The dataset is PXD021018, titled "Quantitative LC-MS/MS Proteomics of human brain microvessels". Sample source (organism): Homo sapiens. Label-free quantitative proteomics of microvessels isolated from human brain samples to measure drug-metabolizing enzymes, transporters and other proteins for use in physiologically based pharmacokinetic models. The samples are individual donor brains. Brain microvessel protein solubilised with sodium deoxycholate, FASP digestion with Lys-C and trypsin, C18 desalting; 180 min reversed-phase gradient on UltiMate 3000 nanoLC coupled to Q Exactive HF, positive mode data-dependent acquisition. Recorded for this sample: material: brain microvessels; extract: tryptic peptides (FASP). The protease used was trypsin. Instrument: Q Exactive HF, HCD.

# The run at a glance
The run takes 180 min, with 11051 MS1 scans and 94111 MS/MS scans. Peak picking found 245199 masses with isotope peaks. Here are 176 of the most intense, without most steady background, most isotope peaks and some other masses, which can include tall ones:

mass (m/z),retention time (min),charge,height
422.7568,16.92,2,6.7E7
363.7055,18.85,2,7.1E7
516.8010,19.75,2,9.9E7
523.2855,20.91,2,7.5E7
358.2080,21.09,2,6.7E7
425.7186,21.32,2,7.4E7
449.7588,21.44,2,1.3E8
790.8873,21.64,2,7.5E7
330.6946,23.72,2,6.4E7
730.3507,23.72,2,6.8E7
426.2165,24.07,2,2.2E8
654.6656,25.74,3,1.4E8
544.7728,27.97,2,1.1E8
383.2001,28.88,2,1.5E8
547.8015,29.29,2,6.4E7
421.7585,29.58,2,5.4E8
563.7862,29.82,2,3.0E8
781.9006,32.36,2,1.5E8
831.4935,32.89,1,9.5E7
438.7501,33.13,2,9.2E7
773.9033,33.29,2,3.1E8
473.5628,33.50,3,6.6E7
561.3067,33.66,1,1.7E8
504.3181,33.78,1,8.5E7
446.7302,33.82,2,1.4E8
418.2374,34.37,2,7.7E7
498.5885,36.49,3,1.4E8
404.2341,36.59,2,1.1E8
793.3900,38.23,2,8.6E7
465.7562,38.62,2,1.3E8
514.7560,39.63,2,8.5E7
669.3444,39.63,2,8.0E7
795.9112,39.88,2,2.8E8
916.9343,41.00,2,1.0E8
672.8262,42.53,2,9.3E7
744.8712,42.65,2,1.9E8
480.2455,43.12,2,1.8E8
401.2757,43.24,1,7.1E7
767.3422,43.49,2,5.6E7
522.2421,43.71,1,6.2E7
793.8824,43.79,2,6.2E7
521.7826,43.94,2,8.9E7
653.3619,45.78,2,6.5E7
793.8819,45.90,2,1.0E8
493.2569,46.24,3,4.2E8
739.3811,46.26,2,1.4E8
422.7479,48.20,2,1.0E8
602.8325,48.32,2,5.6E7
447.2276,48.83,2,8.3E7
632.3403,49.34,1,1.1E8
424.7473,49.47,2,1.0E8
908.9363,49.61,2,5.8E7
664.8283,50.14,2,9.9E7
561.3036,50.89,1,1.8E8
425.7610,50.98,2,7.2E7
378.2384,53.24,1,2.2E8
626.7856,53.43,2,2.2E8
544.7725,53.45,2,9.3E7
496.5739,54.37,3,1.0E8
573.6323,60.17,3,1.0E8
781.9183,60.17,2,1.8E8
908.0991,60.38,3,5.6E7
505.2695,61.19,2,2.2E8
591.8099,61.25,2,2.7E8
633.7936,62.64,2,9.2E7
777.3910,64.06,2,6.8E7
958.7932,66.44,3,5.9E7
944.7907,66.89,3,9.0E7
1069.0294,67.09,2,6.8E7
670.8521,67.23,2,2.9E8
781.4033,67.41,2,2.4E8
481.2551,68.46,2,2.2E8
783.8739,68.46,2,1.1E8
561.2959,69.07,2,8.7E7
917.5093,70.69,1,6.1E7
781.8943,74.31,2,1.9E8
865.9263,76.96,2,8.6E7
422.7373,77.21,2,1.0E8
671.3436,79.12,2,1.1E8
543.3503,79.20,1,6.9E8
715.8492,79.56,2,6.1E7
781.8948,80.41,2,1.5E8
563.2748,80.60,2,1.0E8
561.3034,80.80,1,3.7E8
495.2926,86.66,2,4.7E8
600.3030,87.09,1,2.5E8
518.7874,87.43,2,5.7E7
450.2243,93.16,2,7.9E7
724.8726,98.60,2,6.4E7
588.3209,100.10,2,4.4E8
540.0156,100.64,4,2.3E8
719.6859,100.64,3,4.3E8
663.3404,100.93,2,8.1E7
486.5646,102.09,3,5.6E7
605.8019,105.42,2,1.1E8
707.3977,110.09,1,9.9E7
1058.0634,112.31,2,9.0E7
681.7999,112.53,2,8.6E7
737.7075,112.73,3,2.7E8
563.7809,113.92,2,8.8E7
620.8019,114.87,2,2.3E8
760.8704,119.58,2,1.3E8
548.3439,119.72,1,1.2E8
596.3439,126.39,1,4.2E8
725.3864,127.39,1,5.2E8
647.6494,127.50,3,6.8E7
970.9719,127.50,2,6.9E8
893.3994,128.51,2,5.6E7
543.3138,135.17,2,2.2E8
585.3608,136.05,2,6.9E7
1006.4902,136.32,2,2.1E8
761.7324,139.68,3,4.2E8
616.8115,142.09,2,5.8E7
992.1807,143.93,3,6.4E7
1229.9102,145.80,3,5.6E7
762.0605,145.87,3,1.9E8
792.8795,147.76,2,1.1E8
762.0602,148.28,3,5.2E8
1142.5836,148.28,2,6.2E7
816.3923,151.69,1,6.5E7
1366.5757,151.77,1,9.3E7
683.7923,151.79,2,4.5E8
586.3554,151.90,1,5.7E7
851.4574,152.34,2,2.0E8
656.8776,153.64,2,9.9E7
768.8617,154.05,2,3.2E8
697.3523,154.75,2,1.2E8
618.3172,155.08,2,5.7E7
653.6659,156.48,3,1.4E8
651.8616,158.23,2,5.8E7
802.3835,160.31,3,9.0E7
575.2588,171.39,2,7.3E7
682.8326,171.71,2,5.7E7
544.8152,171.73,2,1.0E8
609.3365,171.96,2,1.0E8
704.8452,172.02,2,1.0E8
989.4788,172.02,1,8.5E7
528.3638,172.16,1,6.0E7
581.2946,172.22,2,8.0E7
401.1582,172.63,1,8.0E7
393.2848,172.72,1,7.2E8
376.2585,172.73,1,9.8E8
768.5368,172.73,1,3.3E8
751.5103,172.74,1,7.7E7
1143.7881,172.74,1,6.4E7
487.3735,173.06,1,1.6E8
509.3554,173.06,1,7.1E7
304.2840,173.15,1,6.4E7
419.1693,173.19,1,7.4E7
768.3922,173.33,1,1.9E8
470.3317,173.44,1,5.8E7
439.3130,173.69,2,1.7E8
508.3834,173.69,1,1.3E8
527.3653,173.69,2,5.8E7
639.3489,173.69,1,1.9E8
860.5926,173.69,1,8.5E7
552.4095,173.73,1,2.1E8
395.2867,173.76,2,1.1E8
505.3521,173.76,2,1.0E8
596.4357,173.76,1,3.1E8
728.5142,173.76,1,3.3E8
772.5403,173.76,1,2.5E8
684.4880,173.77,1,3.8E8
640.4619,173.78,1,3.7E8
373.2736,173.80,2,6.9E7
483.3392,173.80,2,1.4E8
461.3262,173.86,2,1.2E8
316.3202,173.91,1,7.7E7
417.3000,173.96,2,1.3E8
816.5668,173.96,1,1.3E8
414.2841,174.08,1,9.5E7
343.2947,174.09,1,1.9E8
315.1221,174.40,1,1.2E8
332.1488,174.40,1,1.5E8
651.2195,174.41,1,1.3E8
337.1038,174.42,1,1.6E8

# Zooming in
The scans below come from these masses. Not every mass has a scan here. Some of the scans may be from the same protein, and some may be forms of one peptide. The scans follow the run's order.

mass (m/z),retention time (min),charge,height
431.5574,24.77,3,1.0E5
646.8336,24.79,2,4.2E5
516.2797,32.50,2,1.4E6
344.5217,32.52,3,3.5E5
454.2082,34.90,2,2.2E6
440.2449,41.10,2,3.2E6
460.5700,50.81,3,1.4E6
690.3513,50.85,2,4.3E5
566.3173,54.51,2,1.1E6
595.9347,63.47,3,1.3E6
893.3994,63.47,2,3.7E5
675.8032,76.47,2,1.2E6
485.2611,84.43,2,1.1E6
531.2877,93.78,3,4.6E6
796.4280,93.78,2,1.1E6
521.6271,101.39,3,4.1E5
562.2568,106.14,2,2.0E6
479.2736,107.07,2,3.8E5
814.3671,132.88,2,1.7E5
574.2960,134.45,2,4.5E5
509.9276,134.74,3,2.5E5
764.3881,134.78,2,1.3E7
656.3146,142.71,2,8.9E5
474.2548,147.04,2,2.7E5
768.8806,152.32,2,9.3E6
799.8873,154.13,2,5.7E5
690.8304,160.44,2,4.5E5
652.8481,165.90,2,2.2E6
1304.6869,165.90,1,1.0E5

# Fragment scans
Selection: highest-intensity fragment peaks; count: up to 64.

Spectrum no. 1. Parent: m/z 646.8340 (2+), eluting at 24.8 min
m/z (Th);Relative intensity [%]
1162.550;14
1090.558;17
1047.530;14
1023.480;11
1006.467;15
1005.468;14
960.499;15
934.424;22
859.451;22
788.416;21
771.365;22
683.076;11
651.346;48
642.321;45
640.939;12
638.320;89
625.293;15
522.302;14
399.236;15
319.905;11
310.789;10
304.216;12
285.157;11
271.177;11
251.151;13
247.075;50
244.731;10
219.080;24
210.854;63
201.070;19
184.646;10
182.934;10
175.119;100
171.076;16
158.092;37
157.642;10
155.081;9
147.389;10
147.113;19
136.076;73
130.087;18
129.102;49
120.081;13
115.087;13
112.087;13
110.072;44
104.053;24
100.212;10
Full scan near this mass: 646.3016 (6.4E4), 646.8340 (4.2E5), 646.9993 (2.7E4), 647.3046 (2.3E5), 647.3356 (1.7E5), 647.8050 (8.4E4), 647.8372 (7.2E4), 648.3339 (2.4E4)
Match: RLEQDEYALR
Certainty: 99%
Explained peaks: 175.12 (y1) | 522.30 (y4) | 651.35 (y5) | 1023.48 (y8) | 399.24 (b3) | 642.32 (b5) | 771.37 (b6) | 934.42 (b7) | 1005.47 (b8) | 158.09 (y1-17) | 271.18 (y2-17) | 625.29 (b5-17) | 638.32 (precursor-17^2) | 112.09 (imm. R-17) | 136.08 (imm. Y) | 1006.47 (b8+i)

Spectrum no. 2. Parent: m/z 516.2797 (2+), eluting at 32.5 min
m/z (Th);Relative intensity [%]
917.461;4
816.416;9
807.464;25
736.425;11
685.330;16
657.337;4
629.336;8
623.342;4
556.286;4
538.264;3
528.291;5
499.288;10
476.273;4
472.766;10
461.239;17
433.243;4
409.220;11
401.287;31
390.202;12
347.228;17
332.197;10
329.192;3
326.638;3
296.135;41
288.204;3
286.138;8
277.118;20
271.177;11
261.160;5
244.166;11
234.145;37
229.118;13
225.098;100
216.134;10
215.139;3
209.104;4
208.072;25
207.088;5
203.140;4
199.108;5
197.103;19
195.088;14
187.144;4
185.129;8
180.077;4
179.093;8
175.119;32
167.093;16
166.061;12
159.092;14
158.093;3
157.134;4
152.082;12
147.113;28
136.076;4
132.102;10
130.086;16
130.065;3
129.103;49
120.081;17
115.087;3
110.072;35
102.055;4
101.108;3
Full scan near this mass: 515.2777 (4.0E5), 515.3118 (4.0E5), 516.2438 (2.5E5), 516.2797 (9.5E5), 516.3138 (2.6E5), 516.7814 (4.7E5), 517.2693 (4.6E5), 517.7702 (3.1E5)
Match: SHALFEISK
Certainty: 99%
Explained peaks: 147.11 (y1) | 234.15 (y2) | 347.23 (y3) | 476.27 (y4) | 623.34 (y5) | 736.43 (y6) | 807.46 (y7) | 472.77 (y8^2) | 225.10 (b2) | 296.14 (b3) | 409.22 (b4) | 556.29 (b5) | 685.33 (b6) | 129.10 (y1-18) | 130.09 (y1-17) | 216.13 (y2-18) | 207.09 (b2-18) | 197.10 (a2) | 528.29 (a5) | 657.34 (a6) | 157.13 (internal-AL-28) | 185.13 (internal-AL) | 209.10 (internal-HA) | 261.16 (internal-LF) | 277.12 (internal-FE) | 332.20 (internal-ALF) | 390.20 (internal-LFE) | 461.24 (internal-ALFE) | 101.11 (imm. K) | 102.06 (imm. E) | 110.07 (imm. H) | 120.08 (imm. F)

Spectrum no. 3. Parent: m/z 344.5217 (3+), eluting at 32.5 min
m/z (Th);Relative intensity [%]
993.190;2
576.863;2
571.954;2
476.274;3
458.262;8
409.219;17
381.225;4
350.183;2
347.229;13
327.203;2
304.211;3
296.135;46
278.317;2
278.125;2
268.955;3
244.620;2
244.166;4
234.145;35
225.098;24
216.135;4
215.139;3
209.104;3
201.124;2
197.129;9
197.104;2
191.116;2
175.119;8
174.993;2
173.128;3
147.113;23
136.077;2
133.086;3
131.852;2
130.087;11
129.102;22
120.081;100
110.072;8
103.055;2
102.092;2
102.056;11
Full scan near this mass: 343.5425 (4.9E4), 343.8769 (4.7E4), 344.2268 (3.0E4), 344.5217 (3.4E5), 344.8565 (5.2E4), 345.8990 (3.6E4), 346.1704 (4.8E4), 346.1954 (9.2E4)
The same neutral mass as scan 2, in a different charge state and at about the same time. Shared peaks include that scan's b2, b3, b4, y1, y2, y3 and y4.
Match: SHALFEISK
Certainty: 99%
Explained peaks: 147.11 (y1) | 234.15 (y2) | 347.23 (y3) | 476.27 (y4) | 225.10 (b2) | 296.14 (b3) | 409.22 (b4) | 129.10 (y1-18) | 130.09 (y1-17) | 216.14 (y2-18) | 458.26 (y4-18) | 278.13 (b3-18) | 197.10 (a2) | 381.23 (a4) | 173.13 (internal-IS-28) | 201.12 (internal-IS) | 209.10 (internal-HA) | 102.06 (imm. E) | 110.07 (imm. H) | 120.08 (imm. F)

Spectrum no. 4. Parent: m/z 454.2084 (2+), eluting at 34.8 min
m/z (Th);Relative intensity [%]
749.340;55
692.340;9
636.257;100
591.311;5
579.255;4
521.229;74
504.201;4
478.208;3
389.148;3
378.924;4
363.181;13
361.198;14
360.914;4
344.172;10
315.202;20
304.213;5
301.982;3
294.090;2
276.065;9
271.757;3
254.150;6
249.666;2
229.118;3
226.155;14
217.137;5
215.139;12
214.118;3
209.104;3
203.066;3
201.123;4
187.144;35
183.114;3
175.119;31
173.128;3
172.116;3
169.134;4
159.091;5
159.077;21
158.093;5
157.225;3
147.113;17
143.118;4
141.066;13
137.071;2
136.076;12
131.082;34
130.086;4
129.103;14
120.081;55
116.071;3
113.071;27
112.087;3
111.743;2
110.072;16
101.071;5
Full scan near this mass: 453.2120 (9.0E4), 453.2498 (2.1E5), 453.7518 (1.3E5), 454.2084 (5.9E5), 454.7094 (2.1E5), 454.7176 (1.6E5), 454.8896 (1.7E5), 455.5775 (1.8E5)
Match: GTLDC[Carbamidomethyl]WR
Certainty: 99%
Explained peaks: 175.12 (y1) | 361.20 (y2) | 521.23 (y3) | 636.26 (y4) | 749.34 (y5) | 159.08 (b2) | 158.09 (y1-17) | 344.17 (y2-17) | 504.20 (y3-17) | 141.07 (b2-18) | 254.15 (b3-18) | 131.08 (a2) | 187.14 (internal-TL-28) | 201.12 (internal-LD-28) | 215.14 (internal-TL) | 229.12 (internal-LD) | 276.07 (internal-DC[Carbamidomethyl]) | 389.15 (internal-LDC[Carbamidomethyl]) | 112.09 (imm. R-17) | 159.09 (imm. W)

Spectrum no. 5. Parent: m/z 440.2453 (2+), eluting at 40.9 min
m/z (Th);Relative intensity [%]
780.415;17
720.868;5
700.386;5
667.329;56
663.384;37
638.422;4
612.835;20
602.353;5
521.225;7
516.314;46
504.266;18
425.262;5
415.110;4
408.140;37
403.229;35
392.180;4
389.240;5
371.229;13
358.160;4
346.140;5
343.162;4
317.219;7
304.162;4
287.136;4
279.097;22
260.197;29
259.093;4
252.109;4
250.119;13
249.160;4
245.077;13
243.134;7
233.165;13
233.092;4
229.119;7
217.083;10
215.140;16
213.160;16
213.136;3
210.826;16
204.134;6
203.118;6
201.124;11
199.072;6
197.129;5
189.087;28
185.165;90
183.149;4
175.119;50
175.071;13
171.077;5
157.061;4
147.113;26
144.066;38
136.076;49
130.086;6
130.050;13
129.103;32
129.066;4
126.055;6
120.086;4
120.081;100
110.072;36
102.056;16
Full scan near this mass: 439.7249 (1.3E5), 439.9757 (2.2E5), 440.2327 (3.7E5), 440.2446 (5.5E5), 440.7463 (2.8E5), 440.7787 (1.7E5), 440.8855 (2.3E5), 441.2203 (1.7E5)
Match: VLYDEIK
Certainty: 50%
Could also be: VLYDELK, 50%
The I/L forms fit the peaks equally well.
Explained peaks, taking the likeliest candidate: 147.11 (y1) | 260.20 (y2) | 389.24 (y3) | 504.27 (y4) | 667.33 (y5) | 780.42 (y6) | 213.16 (b2) | 129.10 (y1-18) | 130.09 (y1-17) | 371.23 (y3-18) | 185.17 (a2) | 358.16 (internal-DEI) | 392.18 (internal-LYD) | 408.14 (internal-YDE) | 521.23 (internal-LYDE) | 102.06 (imm. E) | 136.08 (imm. Y)

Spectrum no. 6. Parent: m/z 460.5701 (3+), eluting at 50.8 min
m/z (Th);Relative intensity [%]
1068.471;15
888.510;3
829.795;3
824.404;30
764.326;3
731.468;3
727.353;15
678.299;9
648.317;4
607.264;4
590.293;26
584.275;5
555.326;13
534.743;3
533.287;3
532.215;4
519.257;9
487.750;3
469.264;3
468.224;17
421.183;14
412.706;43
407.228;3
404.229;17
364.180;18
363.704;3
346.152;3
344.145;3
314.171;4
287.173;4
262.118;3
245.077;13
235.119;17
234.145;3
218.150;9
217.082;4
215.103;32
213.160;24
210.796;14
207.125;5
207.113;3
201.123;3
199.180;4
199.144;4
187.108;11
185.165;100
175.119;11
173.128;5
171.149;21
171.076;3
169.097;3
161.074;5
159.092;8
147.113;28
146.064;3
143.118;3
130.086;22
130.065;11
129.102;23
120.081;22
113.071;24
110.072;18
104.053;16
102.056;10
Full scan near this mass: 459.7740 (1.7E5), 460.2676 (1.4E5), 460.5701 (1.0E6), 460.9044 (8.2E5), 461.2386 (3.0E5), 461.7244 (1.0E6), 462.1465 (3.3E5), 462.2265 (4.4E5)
Match: LVVDEPHADWAK
Certainty: 99%
Explained peaks: 147.11 (y1) | 218.15 (y2) | 404.23 (y3) | 519.26 (y4) | 590.29 (y5) | 727.35 (y6) | 364.18 (y6^2) | 824.40 (y7) | 412.71 (y7^2) | 1068.47 (y9) | 534.74 (y9^2) | 584.28 (y10^2) | 213.16 (b2) | 129.10 (y1-18) | 130.09 (y1-17) | 201.12 (y2-17) | 468.22 (y8-18^2) | 185.17 (a2) | 171.15 (internal-VV-28) | 187.11 (internal-VD-28) | 199.14 (internal-VV) | 207.13 (internal-PH-28) | 215.10 (internal-VD) | 217.08 (internal-DE-28) | 235.12 (internal-PH) | 245.08 (internal-DE) | 314.17 (internal-VVD) | 344.15 (internal-VDE) | 421.18 (internal-PHAD) | 607.26 (internal-PHADW) | 678.30 (internal-PHADWA) | 102.06 (imm. E) | 110.07 (imm. H) | 159.09 (imm. W)

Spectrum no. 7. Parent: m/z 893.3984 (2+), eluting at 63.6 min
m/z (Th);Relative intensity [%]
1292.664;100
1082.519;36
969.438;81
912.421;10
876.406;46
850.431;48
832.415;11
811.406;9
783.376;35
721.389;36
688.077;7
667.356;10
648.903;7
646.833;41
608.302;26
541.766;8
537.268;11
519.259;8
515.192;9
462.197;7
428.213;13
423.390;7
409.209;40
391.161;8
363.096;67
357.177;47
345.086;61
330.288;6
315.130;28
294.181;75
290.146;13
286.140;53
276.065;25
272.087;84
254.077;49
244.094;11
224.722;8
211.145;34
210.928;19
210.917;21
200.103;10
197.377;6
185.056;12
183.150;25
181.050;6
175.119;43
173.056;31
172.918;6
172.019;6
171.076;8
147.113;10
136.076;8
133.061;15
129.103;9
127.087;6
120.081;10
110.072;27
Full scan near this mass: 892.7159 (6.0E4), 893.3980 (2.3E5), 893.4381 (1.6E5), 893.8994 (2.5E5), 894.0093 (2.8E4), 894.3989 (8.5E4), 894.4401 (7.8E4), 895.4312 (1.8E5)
Match: DC[Carbamidomethyl]SMPLIGEHQVEDR
Certainty: 99%
Explained peaks: 175.12 (y1) | 290.15 (y2) | 783.38 (y6) | 912.42 (y7) | 969.44 (y8) | 1082.52 (y9) | 541.77 (y9^2) | 1292.66 (y11) | 646.83 (y11^2) | 276.07 (b2) | 363.10 (b3) | 345.09 (b3-18) | 357.18 (internal-QVE) | 110.07 (imm. H)

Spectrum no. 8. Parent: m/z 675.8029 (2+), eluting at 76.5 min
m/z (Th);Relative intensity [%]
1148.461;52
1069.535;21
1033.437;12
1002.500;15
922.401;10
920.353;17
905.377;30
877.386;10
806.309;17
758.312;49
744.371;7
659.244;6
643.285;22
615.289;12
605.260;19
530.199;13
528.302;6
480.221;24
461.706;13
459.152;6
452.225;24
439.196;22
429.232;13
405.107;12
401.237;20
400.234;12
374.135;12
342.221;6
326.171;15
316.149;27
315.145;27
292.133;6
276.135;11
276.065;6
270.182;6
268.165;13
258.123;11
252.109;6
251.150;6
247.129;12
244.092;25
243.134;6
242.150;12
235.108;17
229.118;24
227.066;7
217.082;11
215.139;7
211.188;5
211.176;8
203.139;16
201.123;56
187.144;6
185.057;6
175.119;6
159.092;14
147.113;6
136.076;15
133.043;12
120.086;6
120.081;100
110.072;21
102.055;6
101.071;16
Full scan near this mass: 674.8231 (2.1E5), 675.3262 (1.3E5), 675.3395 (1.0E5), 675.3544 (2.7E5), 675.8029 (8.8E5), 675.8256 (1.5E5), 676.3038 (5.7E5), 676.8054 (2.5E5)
Match: VENHYDFQDIA
Certainty: 99%
Explained peaks: 203.14 (y2) | 229.12 (b2) | 480.22 (b4) | 643.29 (b5) | 758.31 (b6) | 905.38 (b7) | 1033.44 (b8) | 1148.46 (b9) | 201.12 (a2) | 452.23 (a4) | 615.29 (a5) | 877.39 (a7) | 244.09 (internal-EN) | 252.11 (internal-NH) | 276.14 (internal-FQ) | 530.20 (internal-NHYD) | 101.07 (imm. Q) | 102.06 (imm. E) | 110.07 (imm. H) | 120.08 (imm. F) | 136.08 (imm. Y)

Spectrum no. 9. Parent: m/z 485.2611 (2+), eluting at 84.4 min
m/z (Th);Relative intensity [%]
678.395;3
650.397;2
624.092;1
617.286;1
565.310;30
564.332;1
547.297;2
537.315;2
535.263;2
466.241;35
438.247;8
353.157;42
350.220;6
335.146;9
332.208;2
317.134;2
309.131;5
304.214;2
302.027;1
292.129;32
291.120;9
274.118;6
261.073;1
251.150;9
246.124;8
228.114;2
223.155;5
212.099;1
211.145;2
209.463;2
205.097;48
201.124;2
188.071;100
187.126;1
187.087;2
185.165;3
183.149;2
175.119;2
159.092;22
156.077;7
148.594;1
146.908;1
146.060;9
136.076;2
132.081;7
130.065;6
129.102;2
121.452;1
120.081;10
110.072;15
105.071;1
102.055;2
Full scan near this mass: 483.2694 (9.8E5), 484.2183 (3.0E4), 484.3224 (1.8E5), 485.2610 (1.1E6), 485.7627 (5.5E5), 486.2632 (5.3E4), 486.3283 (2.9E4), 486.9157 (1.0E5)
Match: NTHIVISW
Certainty: 99%
Explained peaks: 205.10 (y1) | 292.13 (y2) | 353.16 (b3) | 466.24 (b4) | 565.31 (b5) | 678.40 (b6) | 187.09 (y1-18) | 274.12 (y2-18) | 335.15 (b3-18) | 547.30 (b5-18) | 438.25 (a4) | 537.32 (a5) | 650.40 (a6) | 201.12 (internal-IS) | 223.16 (internal-HI-28) | 251.15 (internal-HI) | 350.22 (internal-HIV) | 110.07 (imm. H) | 159.09 (imm. W)

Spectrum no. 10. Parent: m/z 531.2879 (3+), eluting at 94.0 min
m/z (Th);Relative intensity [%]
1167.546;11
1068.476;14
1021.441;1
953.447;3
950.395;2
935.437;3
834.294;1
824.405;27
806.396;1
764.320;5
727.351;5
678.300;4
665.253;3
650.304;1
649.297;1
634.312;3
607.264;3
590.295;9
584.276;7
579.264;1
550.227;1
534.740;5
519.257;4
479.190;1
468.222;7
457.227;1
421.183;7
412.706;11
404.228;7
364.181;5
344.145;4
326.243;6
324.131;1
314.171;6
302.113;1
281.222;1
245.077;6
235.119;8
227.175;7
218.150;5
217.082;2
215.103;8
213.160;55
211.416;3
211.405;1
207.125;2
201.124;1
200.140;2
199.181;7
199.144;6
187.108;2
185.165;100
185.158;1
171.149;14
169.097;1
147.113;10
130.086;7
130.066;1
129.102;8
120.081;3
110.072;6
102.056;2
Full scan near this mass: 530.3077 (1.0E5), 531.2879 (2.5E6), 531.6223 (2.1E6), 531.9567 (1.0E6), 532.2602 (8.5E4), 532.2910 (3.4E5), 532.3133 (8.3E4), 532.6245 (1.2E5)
Compared with scan 6, this peptide measures about 212.15 Da heavier. Recurring here: that scan's y5, y6, y6^2, y7, y7^2, y9, y9^2 and y10^2.
Match: VLLVVDEPHADWAK
Certainty: 99%
Explained peaks: 147.11 (y1) | 218.15 (y2) | 404.23 (y3) | 519.26 (y4) | 590.30 (y5) | 727.35 (y6) | 364.18 (y6^2) | 824.41 (y7) | 412.71 (y7^2) | 953.45 (y8) | 1068.48 (y9) | 534.74 (y9^2) | 1167.55 (y10) | 584.28 (y10^2) | 213.16 (b2) | 326.24 (b3) | 129.10 (y1-18) | 130.09 (y1-17) | 200.14 (y2-18) | 201.12 (y2-17) | 806.40 (y7-18) | 935.44 (y8-18) | 468.22 (y8-18^2) | 185.17 (a2) | 171.15 (internal-VV-28) | 187.11 (internal-VD-28) | 199.14 (internal-VV) | 199.18 (internal-LL-28) | 207.13 (internal-PH-28) | 215.10 (internal-VD) | 217.08 (internal-DE-28) | 227.18 (internal-LL) | 235.12 (internal-PH) | 245.08 (internal-DE) | 302.11 (internal-DW) | 314.17 (internal-VVD) | 324.13 (internal-HAD) | 344.15 (internal-VDE) | 421.18 (internal-PHAD) | 479.19 (internal-DEPH) | 607.26 (internal-PHADW) | 678.30 (internal-PHADWA) | 102.06 (imm. E) | 110.07 (imm. H)

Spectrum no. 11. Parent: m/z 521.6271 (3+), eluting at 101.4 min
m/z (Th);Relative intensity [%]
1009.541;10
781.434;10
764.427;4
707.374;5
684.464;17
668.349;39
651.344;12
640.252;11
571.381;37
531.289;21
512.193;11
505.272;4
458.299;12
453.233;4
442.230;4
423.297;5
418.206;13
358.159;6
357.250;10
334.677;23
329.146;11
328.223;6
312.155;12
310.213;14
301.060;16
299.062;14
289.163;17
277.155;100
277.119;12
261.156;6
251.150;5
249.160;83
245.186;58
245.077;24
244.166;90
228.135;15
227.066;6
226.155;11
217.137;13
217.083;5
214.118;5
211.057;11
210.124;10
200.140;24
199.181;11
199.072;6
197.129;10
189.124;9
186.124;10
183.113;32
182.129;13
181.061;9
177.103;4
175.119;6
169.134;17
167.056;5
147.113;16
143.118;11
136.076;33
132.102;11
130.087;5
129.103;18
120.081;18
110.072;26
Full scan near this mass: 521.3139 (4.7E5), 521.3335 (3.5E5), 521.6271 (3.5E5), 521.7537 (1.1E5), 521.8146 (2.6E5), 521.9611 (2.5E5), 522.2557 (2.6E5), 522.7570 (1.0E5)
Match: QVINVDLIHIENR
Certainty: 99%
Explained peaks: 175.12 (y1) | 289.16 (y2) | 418.21 (y3) | 531.29 (y4) | 668.35 (y5) | 334.68 (y5^2) | 781.43 (y6) | 1009.54 (y8) | 505.27 (y8^2) | 228.14 (b2) | 210.12 (b2-18) | 651.34 (b6-18) | 764.43 (b7-18) | 200.14 (a2) | 329.15 (internal-NVD) | 442.23 (internal-INVD) | 110.07 (imm. H)

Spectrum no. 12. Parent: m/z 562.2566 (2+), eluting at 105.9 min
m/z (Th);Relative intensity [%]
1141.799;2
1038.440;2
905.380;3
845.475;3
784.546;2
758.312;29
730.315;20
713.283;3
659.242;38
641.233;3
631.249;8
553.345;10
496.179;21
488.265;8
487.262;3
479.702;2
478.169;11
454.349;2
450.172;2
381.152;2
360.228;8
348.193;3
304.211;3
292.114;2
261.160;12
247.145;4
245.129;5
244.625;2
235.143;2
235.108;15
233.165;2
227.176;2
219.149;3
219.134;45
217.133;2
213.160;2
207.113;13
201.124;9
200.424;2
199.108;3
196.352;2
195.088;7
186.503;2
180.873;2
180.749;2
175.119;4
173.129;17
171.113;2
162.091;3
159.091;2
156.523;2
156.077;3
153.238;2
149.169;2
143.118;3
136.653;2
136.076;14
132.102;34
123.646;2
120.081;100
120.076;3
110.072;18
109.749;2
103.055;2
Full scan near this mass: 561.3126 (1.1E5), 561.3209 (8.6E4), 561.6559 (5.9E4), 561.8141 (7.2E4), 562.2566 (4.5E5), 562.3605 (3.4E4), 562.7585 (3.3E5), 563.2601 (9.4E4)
Match: HGGEDYVFSL
Certainty: 99%
Explained peaks: 132.10 (y1) | 219.13 (y2) | 195.09 (b2) | 381.15 (b4) | 496.18 (b5) | 659.24 (b6) | 758.31 (b7) | 905.38 (b8) | 201.12 (y2-18) | 348.19 (y3-18) | 478.17 (b5-18) | 641.23 (b6-18) | 631.25 (a6) | 730.32 (a7) | 207.11 (internal-FS-28) | 219.15 (internal-VF-28) | 235.11 (internal-FS) | 247.15 (internal-VF) | 110.07 (imm. H) | 120.08 (imm. F) | 136.08 (imm. Y)

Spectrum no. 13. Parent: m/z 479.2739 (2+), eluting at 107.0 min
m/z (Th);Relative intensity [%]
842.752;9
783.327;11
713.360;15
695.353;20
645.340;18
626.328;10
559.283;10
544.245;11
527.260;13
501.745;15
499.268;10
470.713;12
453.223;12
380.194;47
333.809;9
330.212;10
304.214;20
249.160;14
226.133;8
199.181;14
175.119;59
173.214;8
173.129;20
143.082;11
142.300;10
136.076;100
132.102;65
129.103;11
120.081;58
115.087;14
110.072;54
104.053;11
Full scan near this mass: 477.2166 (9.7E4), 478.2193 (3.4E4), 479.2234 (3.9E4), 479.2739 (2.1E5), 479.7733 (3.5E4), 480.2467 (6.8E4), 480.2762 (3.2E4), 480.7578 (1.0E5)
Match: LEHFVSIL
Certainty: 99%
Explained peaks: 132.10 (y1) | 380.19 (b3) | 527.26 (b4) | 626.33 (b5) | 713.36 (b6) | 695.35 (b6-18) | 499.27 (a4) | 110.07 (imm. H) | 120.08 (imm. F)

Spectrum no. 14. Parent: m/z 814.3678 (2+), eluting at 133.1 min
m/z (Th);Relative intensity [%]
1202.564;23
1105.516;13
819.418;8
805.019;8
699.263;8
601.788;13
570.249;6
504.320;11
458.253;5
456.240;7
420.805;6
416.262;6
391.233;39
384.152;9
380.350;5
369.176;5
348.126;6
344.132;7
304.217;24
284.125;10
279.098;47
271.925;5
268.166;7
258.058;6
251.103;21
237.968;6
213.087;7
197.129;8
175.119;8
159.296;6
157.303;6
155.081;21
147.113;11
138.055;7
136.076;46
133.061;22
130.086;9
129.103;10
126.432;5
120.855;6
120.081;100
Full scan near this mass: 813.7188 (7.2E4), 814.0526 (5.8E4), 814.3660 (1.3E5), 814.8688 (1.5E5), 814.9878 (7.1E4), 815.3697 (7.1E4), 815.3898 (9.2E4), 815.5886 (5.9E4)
Match: YDFPGNDAEDLPFK
Certainty: 99%
Explained peaks: 147.11 (y1) | 391.23 (y3) | 504.32 (y4) | 819.42 (y7) | 1105.52 (y10) | 1202.56 (y11) | 601.79 (y11^2) | 279.10 (b2) | 129.10 (y1-18) | 130.09 (y1-17) | 251.10 (a2) | 155.08 (internal-PG) | 384.15 (internal-PGND) | 120.08 (imm. F) | 136.08 (imm. Y)

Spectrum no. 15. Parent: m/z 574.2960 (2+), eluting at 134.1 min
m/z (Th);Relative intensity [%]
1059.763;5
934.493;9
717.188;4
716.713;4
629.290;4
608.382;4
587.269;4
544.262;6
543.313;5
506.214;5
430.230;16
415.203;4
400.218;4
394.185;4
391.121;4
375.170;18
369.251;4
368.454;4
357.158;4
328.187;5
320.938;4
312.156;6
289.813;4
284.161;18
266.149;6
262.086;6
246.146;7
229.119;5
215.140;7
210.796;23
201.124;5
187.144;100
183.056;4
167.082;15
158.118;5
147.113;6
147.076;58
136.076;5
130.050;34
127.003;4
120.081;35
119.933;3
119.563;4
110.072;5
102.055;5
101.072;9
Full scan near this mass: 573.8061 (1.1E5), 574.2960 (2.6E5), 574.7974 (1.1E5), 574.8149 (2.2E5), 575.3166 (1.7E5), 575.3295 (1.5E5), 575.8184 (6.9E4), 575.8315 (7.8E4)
Match: TC[Carbamidomethyl]LMVLPSVQ
Certainty: 99%
Explained peaks: 147.08 (y1) | 246.15 (y2) | 430.23 (y4) | 543.31 (y5) | 262.09 (b2) | 375.17 (b3) | 506.21 (b4) | 130.05 (y1-17) | 229.12 (y2-17) | 357.16 (b3-18) | 587.27 (b5-18) | 266.15 (internal-PSV-18) | 284.16 (internal-PSV) | 101.07 (imm. Q)

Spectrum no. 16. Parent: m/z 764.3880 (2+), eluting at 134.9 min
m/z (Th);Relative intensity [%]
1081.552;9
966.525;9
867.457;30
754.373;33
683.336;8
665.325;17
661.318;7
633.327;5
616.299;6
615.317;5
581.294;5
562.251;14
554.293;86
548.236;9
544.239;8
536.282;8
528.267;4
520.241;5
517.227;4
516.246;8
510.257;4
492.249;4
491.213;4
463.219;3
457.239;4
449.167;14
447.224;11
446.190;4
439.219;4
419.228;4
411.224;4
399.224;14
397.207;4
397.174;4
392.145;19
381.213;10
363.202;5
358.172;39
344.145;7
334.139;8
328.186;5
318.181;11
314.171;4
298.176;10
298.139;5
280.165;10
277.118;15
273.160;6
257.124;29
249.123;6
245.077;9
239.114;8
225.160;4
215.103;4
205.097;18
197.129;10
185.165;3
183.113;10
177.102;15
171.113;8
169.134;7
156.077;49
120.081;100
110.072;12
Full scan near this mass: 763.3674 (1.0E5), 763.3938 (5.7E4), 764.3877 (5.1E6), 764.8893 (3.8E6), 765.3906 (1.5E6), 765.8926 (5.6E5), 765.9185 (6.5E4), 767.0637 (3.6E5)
Match: LGFEDVIAEPVTTH
Certainty: 99%
Explained peaks: 156.08 (y1) | 257.12 (y2) | 358.17 (y3) | 457.24 (y4) | 554.29 (y5) | 683.34 (y6) | 754.37 (y7) | 867.46 (y8) | 966.53 (y9) | 1081.55 (y10) | 171.11 (b2) | 318.18 (b3) | 447.22 (b4) | 562.25 (b5) | 661.32 (b6) | 239.11 (y2-18) | 536.28 (y5-18) | 665.33 (y6-18) | 544.24 (b5-18) | 419.23 (a4) | 633.33 (a6) | 169.13 (internal-PV-28) | 177.10 (internal-GF-28) | 197.13 (internal-PV) | 205.10 (internal-GF) | 215.10 (internal-DV) | 245.08 (internal-ED) | 249.12 (internal-FE-28) | 277.12 (internal-FE) | 280.17 (internal-PVT-18) | 298.14 (internal-AEP) | 298.18 (internal-PVT) | 314.17 (internal-IAE) | 328.19 (internal-DVI) | 334.14 (internal-GFE) | 344.15 (internal-EDV) | 392.15 (internal-FED) | 397.21 (internal-AEPV) | 399.22 (internal-DVIA) | 411.22 (internal-IAEP) | 449.17 (internal-GFED) | 491.21 (internal-FEDV) | 110.07 (imm. H) | 120.08 (imm. F)

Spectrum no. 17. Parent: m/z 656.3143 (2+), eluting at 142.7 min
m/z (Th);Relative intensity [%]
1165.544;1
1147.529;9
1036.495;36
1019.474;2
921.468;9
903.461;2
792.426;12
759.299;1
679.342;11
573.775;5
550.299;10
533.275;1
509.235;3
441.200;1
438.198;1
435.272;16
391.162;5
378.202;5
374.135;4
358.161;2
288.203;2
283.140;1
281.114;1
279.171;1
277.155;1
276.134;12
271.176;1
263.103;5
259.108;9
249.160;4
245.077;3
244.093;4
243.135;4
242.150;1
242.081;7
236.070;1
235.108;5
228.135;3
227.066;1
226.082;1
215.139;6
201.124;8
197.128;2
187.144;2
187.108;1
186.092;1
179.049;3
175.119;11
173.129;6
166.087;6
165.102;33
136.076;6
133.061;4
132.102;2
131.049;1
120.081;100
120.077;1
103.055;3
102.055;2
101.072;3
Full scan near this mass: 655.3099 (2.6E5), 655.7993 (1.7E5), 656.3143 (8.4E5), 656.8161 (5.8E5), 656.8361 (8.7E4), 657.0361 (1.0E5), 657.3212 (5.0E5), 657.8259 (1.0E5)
Match: FQDEIEDFLR
Certainty: 99%
Explained peaks: 175.12 (y1) | 288.20 (y2) | 435.27 (y3) | 550.30 (y4) | 679.34 (y5) | 792.43 (y6) | 921.47 (y7) | 1036.50 (y8) | 276.13 (b2) | 391.16 (b3) | 271.18 (y2-17) | 533.28 (y4-17) | 903.46 (y7-18) | 1019.47 (y8-17) | 1147.53 (y9-17) | 573.78 (y9-18^2) | 259.11 (b2-17) | 374.14 (b3-17) | 215.14 (internal-EI-28) | 227.07 (internal-DE-18) | 235.11 (internal-DF-28) | 243.14 (internal-EI) | 244.09 (internal-QD) | 245.08 (internal-DE) | 263.10 (internal-DF) | 358.16 (internal-DEI) | 101.07 (imm. Q) | 102.06 (imm. E) | 120.08 (imm. F)

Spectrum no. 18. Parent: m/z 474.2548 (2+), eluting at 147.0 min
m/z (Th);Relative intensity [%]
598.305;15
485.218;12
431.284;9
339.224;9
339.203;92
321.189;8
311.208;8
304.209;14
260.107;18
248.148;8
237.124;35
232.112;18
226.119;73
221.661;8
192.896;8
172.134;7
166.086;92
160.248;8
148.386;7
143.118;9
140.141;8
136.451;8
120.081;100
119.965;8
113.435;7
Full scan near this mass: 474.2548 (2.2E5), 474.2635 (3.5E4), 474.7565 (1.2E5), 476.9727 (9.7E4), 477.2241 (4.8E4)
Match: C[Carbamidomethyl]VPQIIAF
Certainty: 99%
Explained peaks: 166.09 (y1) | 237.12 (y2) | 260.11 (b2) | 485.22 (b4) | 598.31 (b5) | 232.11 (a2) | 226.12 (internal-PQ) | 339.20 (internal-PQI) | 120.08 (imm. F)

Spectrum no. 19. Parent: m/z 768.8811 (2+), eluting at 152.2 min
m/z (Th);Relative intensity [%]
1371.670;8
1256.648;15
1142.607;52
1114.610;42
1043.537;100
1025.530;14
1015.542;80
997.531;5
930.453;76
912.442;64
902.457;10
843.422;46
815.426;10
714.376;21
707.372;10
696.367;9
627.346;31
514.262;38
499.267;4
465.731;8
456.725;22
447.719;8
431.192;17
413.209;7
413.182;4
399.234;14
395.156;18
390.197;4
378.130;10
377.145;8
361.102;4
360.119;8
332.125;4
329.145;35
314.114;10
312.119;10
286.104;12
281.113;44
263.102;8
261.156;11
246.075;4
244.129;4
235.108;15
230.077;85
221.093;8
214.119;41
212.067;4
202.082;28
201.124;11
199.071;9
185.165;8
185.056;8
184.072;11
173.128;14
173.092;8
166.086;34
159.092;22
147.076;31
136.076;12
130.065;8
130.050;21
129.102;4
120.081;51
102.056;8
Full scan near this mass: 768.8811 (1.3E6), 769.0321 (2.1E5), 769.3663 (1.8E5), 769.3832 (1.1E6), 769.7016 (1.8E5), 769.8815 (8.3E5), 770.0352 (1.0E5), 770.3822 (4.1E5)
Match: RLEDLSESIVNDF
Certainty: 99%
Explained peaks: 166.09 (y1) | 281.11 (y2) | 395.16 (y3) | 399.23 (b3) | 514.26 (b4) | 627.35 (b5) | 714.38 (b6) | 843.42 (b7) | 930.45 (b8) | 465.73 (b8^2) | 1043.54 (b9) | 1142.61 (b10) | 1256.65 (b11) | 1371.67 (b12) | 263.10 (y2-18) | 377.15 (y3-18) | 378.13 (y3-17) | 696.37 (b6-18) | 413.21 (b7-18^2) | 912.44 (b8-18) | 456.73 (b8-18^2) | 1025.53 (b9-18) | 815.43 (a7) | 902.46 (a8) | 1015.54 (a9) | 1114.61 (a10) | 173.13 (internal-LS-28) | 201.12 (internal-LS) | 202.08 (internal-ND-28) | 214.12 (internal-VN) | 230.08 (internal-ND) | 329.15 (internal-VND) | 102.06 (imm. E) | 120.08 (imm. F)

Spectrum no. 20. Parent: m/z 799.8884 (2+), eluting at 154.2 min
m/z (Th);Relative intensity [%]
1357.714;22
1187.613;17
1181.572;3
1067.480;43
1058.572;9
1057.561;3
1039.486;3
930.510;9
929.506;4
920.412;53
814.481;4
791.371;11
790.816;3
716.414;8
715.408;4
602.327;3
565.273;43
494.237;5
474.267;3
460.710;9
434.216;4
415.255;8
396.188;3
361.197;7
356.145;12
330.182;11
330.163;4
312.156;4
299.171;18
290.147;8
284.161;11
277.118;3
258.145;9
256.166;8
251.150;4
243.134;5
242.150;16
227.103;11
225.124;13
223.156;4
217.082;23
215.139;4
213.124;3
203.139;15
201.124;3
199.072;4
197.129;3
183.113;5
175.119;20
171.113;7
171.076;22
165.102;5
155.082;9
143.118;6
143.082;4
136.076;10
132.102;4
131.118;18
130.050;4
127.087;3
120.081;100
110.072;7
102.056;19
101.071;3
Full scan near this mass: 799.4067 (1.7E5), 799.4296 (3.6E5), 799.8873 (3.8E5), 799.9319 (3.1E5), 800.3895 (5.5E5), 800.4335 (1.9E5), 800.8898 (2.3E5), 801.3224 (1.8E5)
Match: HIQDAPEEFISELA
Certainty: 99%
Explained peaks: 203.14 (y2) | 251.15 (b2) | 494.24 (b4) | 565.27 (b5) | 791.37 (b7) | 396.19 (b7^2) | 920.41 (b8) | 460.71 (b8^2) | 1067.48 (b9) | 361.20 (b3-18) | 223.16 (a2) | 1039.49 (a9) | 183.11 (internal-IS-18) | 199.07 (internal-SE-18) | 201.12 (internal-IS) | 215.14 (internal-EL-28) | 217.08 (internal-SE) | 225.12 (internal-EL-18) | 227.10 (internal-PE) | 242.15 (internal-IQ) | 243.13 (internal-EL) | 277.12 (internal-EF) | 312.16 (internal-ISE-18) | 330.16 (internal-ISE) | 356.15 (internal-PEE) | 101.07 (imm. Q) | 102.06 (imm. E) | 110.07 (imm. H) | 120.08 (imm. F)

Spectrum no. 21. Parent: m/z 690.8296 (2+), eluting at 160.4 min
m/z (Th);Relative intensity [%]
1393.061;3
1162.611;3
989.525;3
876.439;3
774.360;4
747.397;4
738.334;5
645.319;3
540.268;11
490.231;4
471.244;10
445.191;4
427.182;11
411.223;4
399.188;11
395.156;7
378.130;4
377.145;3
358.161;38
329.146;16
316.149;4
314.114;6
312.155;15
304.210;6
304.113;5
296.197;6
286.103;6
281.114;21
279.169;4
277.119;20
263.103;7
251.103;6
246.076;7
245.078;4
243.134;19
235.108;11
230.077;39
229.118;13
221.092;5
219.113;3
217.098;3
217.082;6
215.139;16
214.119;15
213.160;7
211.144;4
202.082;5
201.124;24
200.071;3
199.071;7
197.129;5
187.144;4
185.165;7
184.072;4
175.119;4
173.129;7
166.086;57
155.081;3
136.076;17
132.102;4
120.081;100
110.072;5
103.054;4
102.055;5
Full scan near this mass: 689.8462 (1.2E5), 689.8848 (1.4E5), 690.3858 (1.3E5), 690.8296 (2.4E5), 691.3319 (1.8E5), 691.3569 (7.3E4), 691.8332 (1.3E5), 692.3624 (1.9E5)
Against scan 19, the neutral mass is about 156.10 Da lighter. Recurring here: scan 19's y1, y2 and y3. Shifted by that mass: scan 19's b3 to 243.13 (b2 here), b4 to 358.16 (b3 here), b5 to 471.24 (b4 here), b8 to 774.36 (b7 here).
Match: LEDLSESIVNDF
Certainty: 99%
Explained peaks: 166.09 (y1) | 281.11 (y2) | 395.16 (y3) | 243.13 (b2) | 358.16 (b3) | 471.24 (b4) | 774.36 (b7) | 263.10 (y2-18) | 377.15 (y3-18) | 378.13 (y3-17) | 540.27 (b5-18) | 215.14 (a2) | 173.13 (internal-LS-28) | 185.17 (internal-IV-28) | 199.07 (internal-SE-18) | 201.12 (internal-LS) | 202.08 (internal-ND-28) | 213.16 (internal-IV) | 214.12 (internal-VN) | 217.08 (internal-SE) | 229.12 (internal-DL) | 230.08 (internal-ND) | 245.08 (internal-ED) | 286.10 (internal-SES-18) | 304.11 (internal-SES) | 316.15 (internal-DLS) | 329.15 (internal-VND) | 445.19 (internal-EDLS) | 102.06 (imm. E) | 120.08 (imm. F)

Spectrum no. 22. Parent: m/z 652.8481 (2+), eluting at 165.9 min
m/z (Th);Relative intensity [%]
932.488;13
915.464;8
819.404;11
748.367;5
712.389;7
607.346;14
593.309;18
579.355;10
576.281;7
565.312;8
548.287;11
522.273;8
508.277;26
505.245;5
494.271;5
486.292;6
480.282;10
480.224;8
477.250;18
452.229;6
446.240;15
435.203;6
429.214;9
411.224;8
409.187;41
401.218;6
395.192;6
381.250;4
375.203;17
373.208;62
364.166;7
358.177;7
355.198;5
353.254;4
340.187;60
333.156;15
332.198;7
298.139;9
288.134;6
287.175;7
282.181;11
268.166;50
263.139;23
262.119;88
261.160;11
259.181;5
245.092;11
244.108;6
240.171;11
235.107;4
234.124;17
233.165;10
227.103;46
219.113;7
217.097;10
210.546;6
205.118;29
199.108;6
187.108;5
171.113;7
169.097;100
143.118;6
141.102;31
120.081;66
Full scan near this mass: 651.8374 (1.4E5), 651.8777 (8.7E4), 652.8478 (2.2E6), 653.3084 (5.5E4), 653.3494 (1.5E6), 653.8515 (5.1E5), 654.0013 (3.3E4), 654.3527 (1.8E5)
Match: FNFLAPELPAVS
Certainty: 99%
Explained peaks: 205.12 (y2) | 373.21 (y4) | 486.29 (y5) | 712.39 (y7) | 262.12 (b2) | 409.19 (b3) | 522.27 (b4) | 593.31 (b5) | 819.40 (b7) | 932.49 (b8) | 187.11 (y2-18) | 355.20 (y4-18) | 244.11 (b2-18) | 245.09 (b2-17) | 505.25 (b4-17) | 576.28 (b5-17) | 915.46 (b8-17) | 234.12 (a2) | 565.31 (a5) | 268.17 (internal-PAV) | 282.18 (internal-LAP) | 298.14 (internal-APE) | 332.20 (internal-FLA) | 340.19 (internal-PEL) | 375.20 (internal-NFL) | 381.25 (internal-LPAV) | 411.22 (internal-LAPE) | 446.24 (internal-NFLA) | 508.28 (internal-PELPA) | 607.35 (internal-PELPAV) | 120.08 (imm. F)

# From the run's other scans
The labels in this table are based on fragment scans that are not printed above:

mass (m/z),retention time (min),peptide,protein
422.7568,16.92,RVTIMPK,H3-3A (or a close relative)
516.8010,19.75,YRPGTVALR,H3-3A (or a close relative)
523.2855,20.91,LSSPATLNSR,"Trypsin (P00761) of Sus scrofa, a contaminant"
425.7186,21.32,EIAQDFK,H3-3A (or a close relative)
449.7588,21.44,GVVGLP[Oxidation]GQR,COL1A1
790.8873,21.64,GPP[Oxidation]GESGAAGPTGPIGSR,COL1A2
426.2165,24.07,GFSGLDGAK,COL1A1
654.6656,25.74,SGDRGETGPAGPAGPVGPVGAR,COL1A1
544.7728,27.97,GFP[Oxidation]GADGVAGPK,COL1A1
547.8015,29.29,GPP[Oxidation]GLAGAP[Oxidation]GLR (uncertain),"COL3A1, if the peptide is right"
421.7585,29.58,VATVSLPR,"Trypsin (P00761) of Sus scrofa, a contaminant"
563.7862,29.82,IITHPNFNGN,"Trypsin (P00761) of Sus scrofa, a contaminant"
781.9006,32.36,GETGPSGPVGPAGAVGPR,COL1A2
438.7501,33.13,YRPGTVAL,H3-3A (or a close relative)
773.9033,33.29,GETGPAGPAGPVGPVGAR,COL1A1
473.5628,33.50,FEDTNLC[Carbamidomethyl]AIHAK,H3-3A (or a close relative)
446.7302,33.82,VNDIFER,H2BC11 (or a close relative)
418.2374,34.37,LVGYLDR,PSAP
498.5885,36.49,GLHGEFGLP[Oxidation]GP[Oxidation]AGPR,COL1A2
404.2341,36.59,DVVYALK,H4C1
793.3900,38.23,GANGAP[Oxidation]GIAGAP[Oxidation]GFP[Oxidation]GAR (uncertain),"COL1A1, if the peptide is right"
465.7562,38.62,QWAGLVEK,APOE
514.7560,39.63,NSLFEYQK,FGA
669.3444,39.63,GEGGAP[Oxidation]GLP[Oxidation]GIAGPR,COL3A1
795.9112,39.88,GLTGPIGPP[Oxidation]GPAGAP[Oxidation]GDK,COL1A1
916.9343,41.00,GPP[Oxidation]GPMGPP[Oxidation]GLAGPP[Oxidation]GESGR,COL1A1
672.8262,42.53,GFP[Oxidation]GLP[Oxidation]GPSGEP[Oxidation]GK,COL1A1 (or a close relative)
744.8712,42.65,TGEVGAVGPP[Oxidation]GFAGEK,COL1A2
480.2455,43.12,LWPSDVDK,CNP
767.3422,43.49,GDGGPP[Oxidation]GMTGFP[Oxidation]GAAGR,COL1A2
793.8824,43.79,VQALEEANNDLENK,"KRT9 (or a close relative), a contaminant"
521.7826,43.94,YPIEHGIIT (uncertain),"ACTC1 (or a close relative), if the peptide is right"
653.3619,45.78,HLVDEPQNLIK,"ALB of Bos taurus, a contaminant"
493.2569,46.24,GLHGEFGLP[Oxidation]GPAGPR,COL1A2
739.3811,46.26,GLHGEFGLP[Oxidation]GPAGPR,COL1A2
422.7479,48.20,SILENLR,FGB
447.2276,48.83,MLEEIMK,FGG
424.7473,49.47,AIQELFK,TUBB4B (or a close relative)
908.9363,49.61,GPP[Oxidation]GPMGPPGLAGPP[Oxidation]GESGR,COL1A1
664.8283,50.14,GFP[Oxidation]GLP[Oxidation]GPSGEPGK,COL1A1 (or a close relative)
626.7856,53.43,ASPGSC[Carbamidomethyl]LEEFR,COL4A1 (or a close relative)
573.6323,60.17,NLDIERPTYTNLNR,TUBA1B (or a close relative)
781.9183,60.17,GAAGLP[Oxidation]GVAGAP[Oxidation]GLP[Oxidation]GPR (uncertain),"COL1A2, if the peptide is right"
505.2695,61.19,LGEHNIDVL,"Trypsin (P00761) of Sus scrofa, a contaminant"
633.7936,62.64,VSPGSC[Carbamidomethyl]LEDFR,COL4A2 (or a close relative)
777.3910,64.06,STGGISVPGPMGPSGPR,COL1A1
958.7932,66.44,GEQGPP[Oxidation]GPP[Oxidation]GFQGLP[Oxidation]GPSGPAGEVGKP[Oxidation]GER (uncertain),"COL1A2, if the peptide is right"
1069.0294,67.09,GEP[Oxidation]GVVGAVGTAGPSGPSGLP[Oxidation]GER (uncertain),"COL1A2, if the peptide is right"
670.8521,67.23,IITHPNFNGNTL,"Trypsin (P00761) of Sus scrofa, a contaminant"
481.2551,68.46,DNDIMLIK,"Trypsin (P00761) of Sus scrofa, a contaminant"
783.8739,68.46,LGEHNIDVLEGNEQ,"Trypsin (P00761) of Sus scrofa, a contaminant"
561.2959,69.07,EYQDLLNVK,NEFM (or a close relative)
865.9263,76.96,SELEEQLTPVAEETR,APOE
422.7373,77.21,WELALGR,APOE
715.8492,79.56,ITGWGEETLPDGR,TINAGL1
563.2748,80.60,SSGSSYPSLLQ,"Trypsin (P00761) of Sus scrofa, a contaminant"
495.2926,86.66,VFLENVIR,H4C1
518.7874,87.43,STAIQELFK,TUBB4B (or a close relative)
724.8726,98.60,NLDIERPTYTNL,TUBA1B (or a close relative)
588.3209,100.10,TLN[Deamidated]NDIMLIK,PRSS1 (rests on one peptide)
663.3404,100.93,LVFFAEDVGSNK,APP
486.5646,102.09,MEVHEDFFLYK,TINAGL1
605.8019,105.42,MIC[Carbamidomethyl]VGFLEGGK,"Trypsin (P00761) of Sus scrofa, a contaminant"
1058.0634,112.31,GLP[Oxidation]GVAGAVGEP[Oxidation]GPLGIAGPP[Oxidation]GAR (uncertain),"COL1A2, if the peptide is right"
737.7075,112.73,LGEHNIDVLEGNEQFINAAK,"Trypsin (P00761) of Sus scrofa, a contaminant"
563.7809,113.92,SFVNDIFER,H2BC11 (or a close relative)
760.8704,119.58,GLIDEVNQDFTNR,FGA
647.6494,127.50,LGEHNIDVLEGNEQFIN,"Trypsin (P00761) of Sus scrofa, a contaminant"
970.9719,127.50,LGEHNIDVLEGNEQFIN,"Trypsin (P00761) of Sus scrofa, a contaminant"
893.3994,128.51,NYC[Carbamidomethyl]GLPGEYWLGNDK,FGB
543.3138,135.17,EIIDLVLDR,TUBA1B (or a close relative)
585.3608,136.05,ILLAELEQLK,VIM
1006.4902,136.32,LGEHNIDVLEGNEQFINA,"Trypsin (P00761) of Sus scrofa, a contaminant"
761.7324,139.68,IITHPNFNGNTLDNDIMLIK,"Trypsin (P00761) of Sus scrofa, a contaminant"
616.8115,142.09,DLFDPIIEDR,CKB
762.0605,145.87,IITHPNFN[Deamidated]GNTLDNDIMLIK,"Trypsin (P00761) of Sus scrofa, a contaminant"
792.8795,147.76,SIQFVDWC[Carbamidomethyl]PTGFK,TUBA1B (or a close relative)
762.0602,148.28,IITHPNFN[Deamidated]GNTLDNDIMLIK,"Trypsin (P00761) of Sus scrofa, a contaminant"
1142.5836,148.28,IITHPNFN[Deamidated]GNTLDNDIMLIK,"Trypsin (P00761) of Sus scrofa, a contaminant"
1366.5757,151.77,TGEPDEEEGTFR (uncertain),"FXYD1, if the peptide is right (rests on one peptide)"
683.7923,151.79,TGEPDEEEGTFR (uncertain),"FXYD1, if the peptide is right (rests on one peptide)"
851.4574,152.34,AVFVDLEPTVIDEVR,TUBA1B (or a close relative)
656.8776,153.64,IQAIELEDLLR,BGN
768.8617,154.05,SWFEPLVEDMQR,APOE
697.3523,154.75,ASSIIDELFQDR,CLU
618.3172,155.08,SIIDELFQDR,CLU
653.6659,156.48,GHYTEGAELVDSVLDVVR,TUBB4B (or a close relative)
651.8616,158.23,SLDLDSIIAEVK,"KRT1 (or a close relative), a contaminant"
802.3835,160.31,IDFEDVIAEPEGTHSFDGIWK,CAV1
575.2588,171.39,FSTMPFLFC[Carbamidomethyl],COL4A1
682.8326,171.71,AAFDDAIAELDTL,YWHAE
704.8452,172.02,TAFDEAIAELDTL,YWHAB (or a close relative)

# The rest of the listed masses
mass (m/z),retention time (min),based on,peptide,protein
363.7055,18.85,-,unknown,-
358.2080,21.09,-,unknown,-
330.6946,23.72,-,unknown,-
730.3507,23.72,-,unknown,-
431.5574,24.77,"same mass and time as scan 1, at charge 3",RLEQDEYALR,HADHB
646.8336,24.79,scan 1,RLEQDEYALR,HADHB
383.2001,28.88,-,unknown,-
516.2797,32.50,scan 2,SHALFEISK,CAV2
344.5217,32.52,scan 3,SHALFEISK,CAV2
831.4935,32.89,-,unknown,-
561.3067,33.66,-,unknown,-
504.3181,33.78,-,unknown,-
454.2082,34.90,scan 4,GTLDC[Carbamidomethyl]WR,SLC25A5
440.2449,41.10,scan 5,VLYDEIK (I or L uncertain),SLC25A5 (or a close relative)
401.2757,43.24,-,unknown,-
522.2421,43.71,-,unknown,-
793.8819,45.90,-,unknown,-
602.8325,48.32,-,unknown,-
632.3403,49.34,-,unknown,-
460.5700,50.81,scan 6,LVVDEPHADWAK,SYN2
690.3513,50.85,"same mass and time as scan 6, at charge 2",LVVDEPHADWAK,SYN2
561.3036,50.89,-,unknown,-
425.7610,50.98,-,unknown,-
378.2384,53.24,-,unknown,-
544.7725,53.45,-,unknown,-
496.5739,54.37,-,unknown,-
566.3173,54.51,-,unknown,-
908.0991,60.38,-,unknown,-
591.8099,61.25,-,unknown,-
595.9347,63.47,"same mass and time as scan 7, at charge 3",DC[Carbamidomethyl]SMPLIGEHQVEDR,SYN2
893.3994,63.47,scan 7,DC[Carbamidomethyl]SMPLIGEHQVEDR,SYN2
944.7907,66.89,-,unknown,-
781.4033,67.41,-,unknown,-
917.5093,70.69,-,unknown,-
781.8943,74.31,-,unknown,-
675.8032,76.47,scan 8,VENHYDFQDIA,SYN2
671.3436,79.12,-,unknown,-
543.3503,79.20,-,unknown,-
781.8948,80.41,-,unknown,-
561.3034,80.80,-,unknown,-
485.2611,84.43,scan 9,NTHIVISW,SLC25A5
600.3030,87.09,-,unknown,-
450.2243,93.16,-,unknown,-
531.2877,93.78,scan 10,VLLVVDEPHADWAK,SYN2
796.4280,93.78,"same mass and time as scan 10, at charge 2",VLLVVDEPHADWAK,SYN2
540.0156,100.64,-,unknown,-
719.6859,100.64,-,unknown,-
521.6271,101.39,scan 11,QVINVDLIHIENR,UFL1
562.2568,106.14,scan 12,HGGEDYVFSL,CYC1
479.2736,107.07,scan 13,LEHFVSIL,LRRC8A
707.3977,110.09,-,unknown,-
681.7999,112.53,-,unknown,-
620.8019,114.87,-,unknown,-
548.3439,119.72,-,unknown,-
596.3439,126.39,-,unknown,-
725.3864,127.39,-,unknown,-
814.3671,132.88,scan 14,YDFPGNDAEDLPFK,CRKL
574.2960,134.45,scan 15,TC[Carbamidomethyl]LMVLPSVQ,CAV2
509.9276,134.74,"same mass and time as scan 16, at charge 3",LGFEDVIAEPVTTH,CAV2
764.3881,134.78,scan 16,LGFEDVIAEPVTTH,CAV2
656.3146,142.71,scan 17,FQDEIEDFLR,UFL1
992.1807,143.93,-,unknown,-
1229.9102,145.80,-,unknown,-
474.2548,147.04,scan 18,C[Carbamidomethyl]VPQIIAF,UFL1
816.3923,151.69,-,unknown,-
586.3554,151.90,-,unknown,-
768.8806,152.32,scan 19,RLEDLSESIVNDF,TMED10
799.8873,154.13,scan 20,HIQDAPEEFISELA,UFL1
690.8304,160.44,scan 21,LEDLSESIVNDF,TMED10
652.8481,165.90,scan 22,FNFLAPELPAVS,HADHB
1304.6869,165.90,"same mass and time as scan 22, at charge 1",FNFLAPELPAVS,HADHB
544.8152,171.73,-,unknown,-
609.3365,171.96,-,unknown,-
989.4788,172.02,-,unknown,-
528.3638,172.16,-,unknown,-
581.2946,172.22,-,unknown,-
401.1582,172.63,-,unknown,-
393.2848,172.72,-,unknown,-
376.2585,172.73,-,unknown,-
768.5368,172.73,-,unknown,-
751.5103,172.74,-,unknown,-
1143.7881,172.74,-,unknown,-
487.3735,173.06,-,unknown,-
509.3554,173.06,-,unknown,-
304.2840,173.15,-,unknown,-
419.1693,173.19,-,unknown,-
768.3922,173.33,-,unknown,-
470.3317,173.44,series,"likely a PEG-type polymer or detergent, in a series with steps of C2H4O",-
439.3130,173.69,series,"likely a PEG-type polymer or detergent, in a series with steps of C2H4O",-
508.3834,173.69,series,"likely a PEG-type polymer or detergent, in a series with steps of C2H4O",-
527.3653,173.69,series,"likely a PEG-type polymer or detergent, in a series with steps of C2H4O",-
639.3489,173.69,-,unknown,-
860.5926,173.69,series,"likely a PEG-type polymer or detergent, in a series with steps of C2H4O",-
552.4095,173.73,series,"likely a PEG-type polymer or detergent, in a series with steps of C2H4O",-
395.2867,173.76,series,"likely a PEG-type polymer or detergent, in a series with steps of C2H4O",-
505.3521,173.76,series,"likely a PEG-type polymer or detergent, in a series with steps of C2H4O",-
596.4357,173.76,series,"likely a PEG-type polymer or detergent, in a series with steps of C2H4O",-
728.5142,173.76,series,"likely a PEG-type polymer or detergent, in a series with steps of C2H4O",-
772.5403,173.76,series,"likely a PEG-type polymer or detergent, in a series with steps of C2H4O",-
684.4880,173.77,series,"likely a PEG-type polymer or detergent, in a series with steps of C2H4O",-
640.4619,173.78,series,"likely a PEG-type polymer or detergent, in a series with steps of C2H4O",-
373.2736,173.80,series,"likely a PEG-type polymer or detergent, in a series with steps of C2H4O",-
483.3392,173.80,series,"likely a PEG-type polymer or detergent, in a series with steps of C2H4O",-
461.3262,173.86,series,"likely a PEG-type polymer or detergent, in a series with steps of C2H4O",-
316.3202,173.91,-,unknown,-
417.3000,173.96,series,"likely a PEG-type polymer or detergent, in a series with steps of C2H4O",-
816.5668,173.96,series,"likely a PEG-type polymer or detergent, in a series with steps of C2H4O",-
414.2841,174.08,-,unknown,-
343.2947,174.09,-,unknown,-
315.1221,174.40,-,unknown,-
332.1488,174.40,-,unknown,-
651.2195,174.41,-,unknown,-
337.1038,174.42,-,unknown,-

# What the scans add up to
- Scans 1 and 22: 2 peptides of Trifunctional enzyme subunit beta, mitochondrial (HADHB, P55084). These scans cover residues 204-215 and 238-247 of its 474 residues.
- Scans 2, 3, 15 and 16: 3 peptides of Caveolin-2 (CAV2, P51636). These scans cover residues 51-64, 73-81 and 121-130 of its 162 residues.
- Scans 4, 5 and 9: 3 peptides of ADP/ATP translocase 2 (SLC25A5, P05141). These scans cover residues 207-214, 253-259 and 289-295 of its 298 residues. 1 of the peptides could also come from a close relative.
- Scans 6, 7, 8 and 10: 4 peptides of Synapsin-2 (SYN2, Q92777). These scans cover residues 115-128, 282-292 and 389-403 of its 582 residues.
- Scans 11, 17, 18 and 20: 4 peptides of E3 UFM1-protein ligase 1 (UFL1, O94874). These scans cover residues 84-96, 478-487, 489-502 and 708-715 of its 794 residues.
- Scans 19 and 21: 2 peptides of Transmembrane emp24 domain-containing protein 10 (TMED10, P49755). These scans cover residues 153-165 of its 219 residues.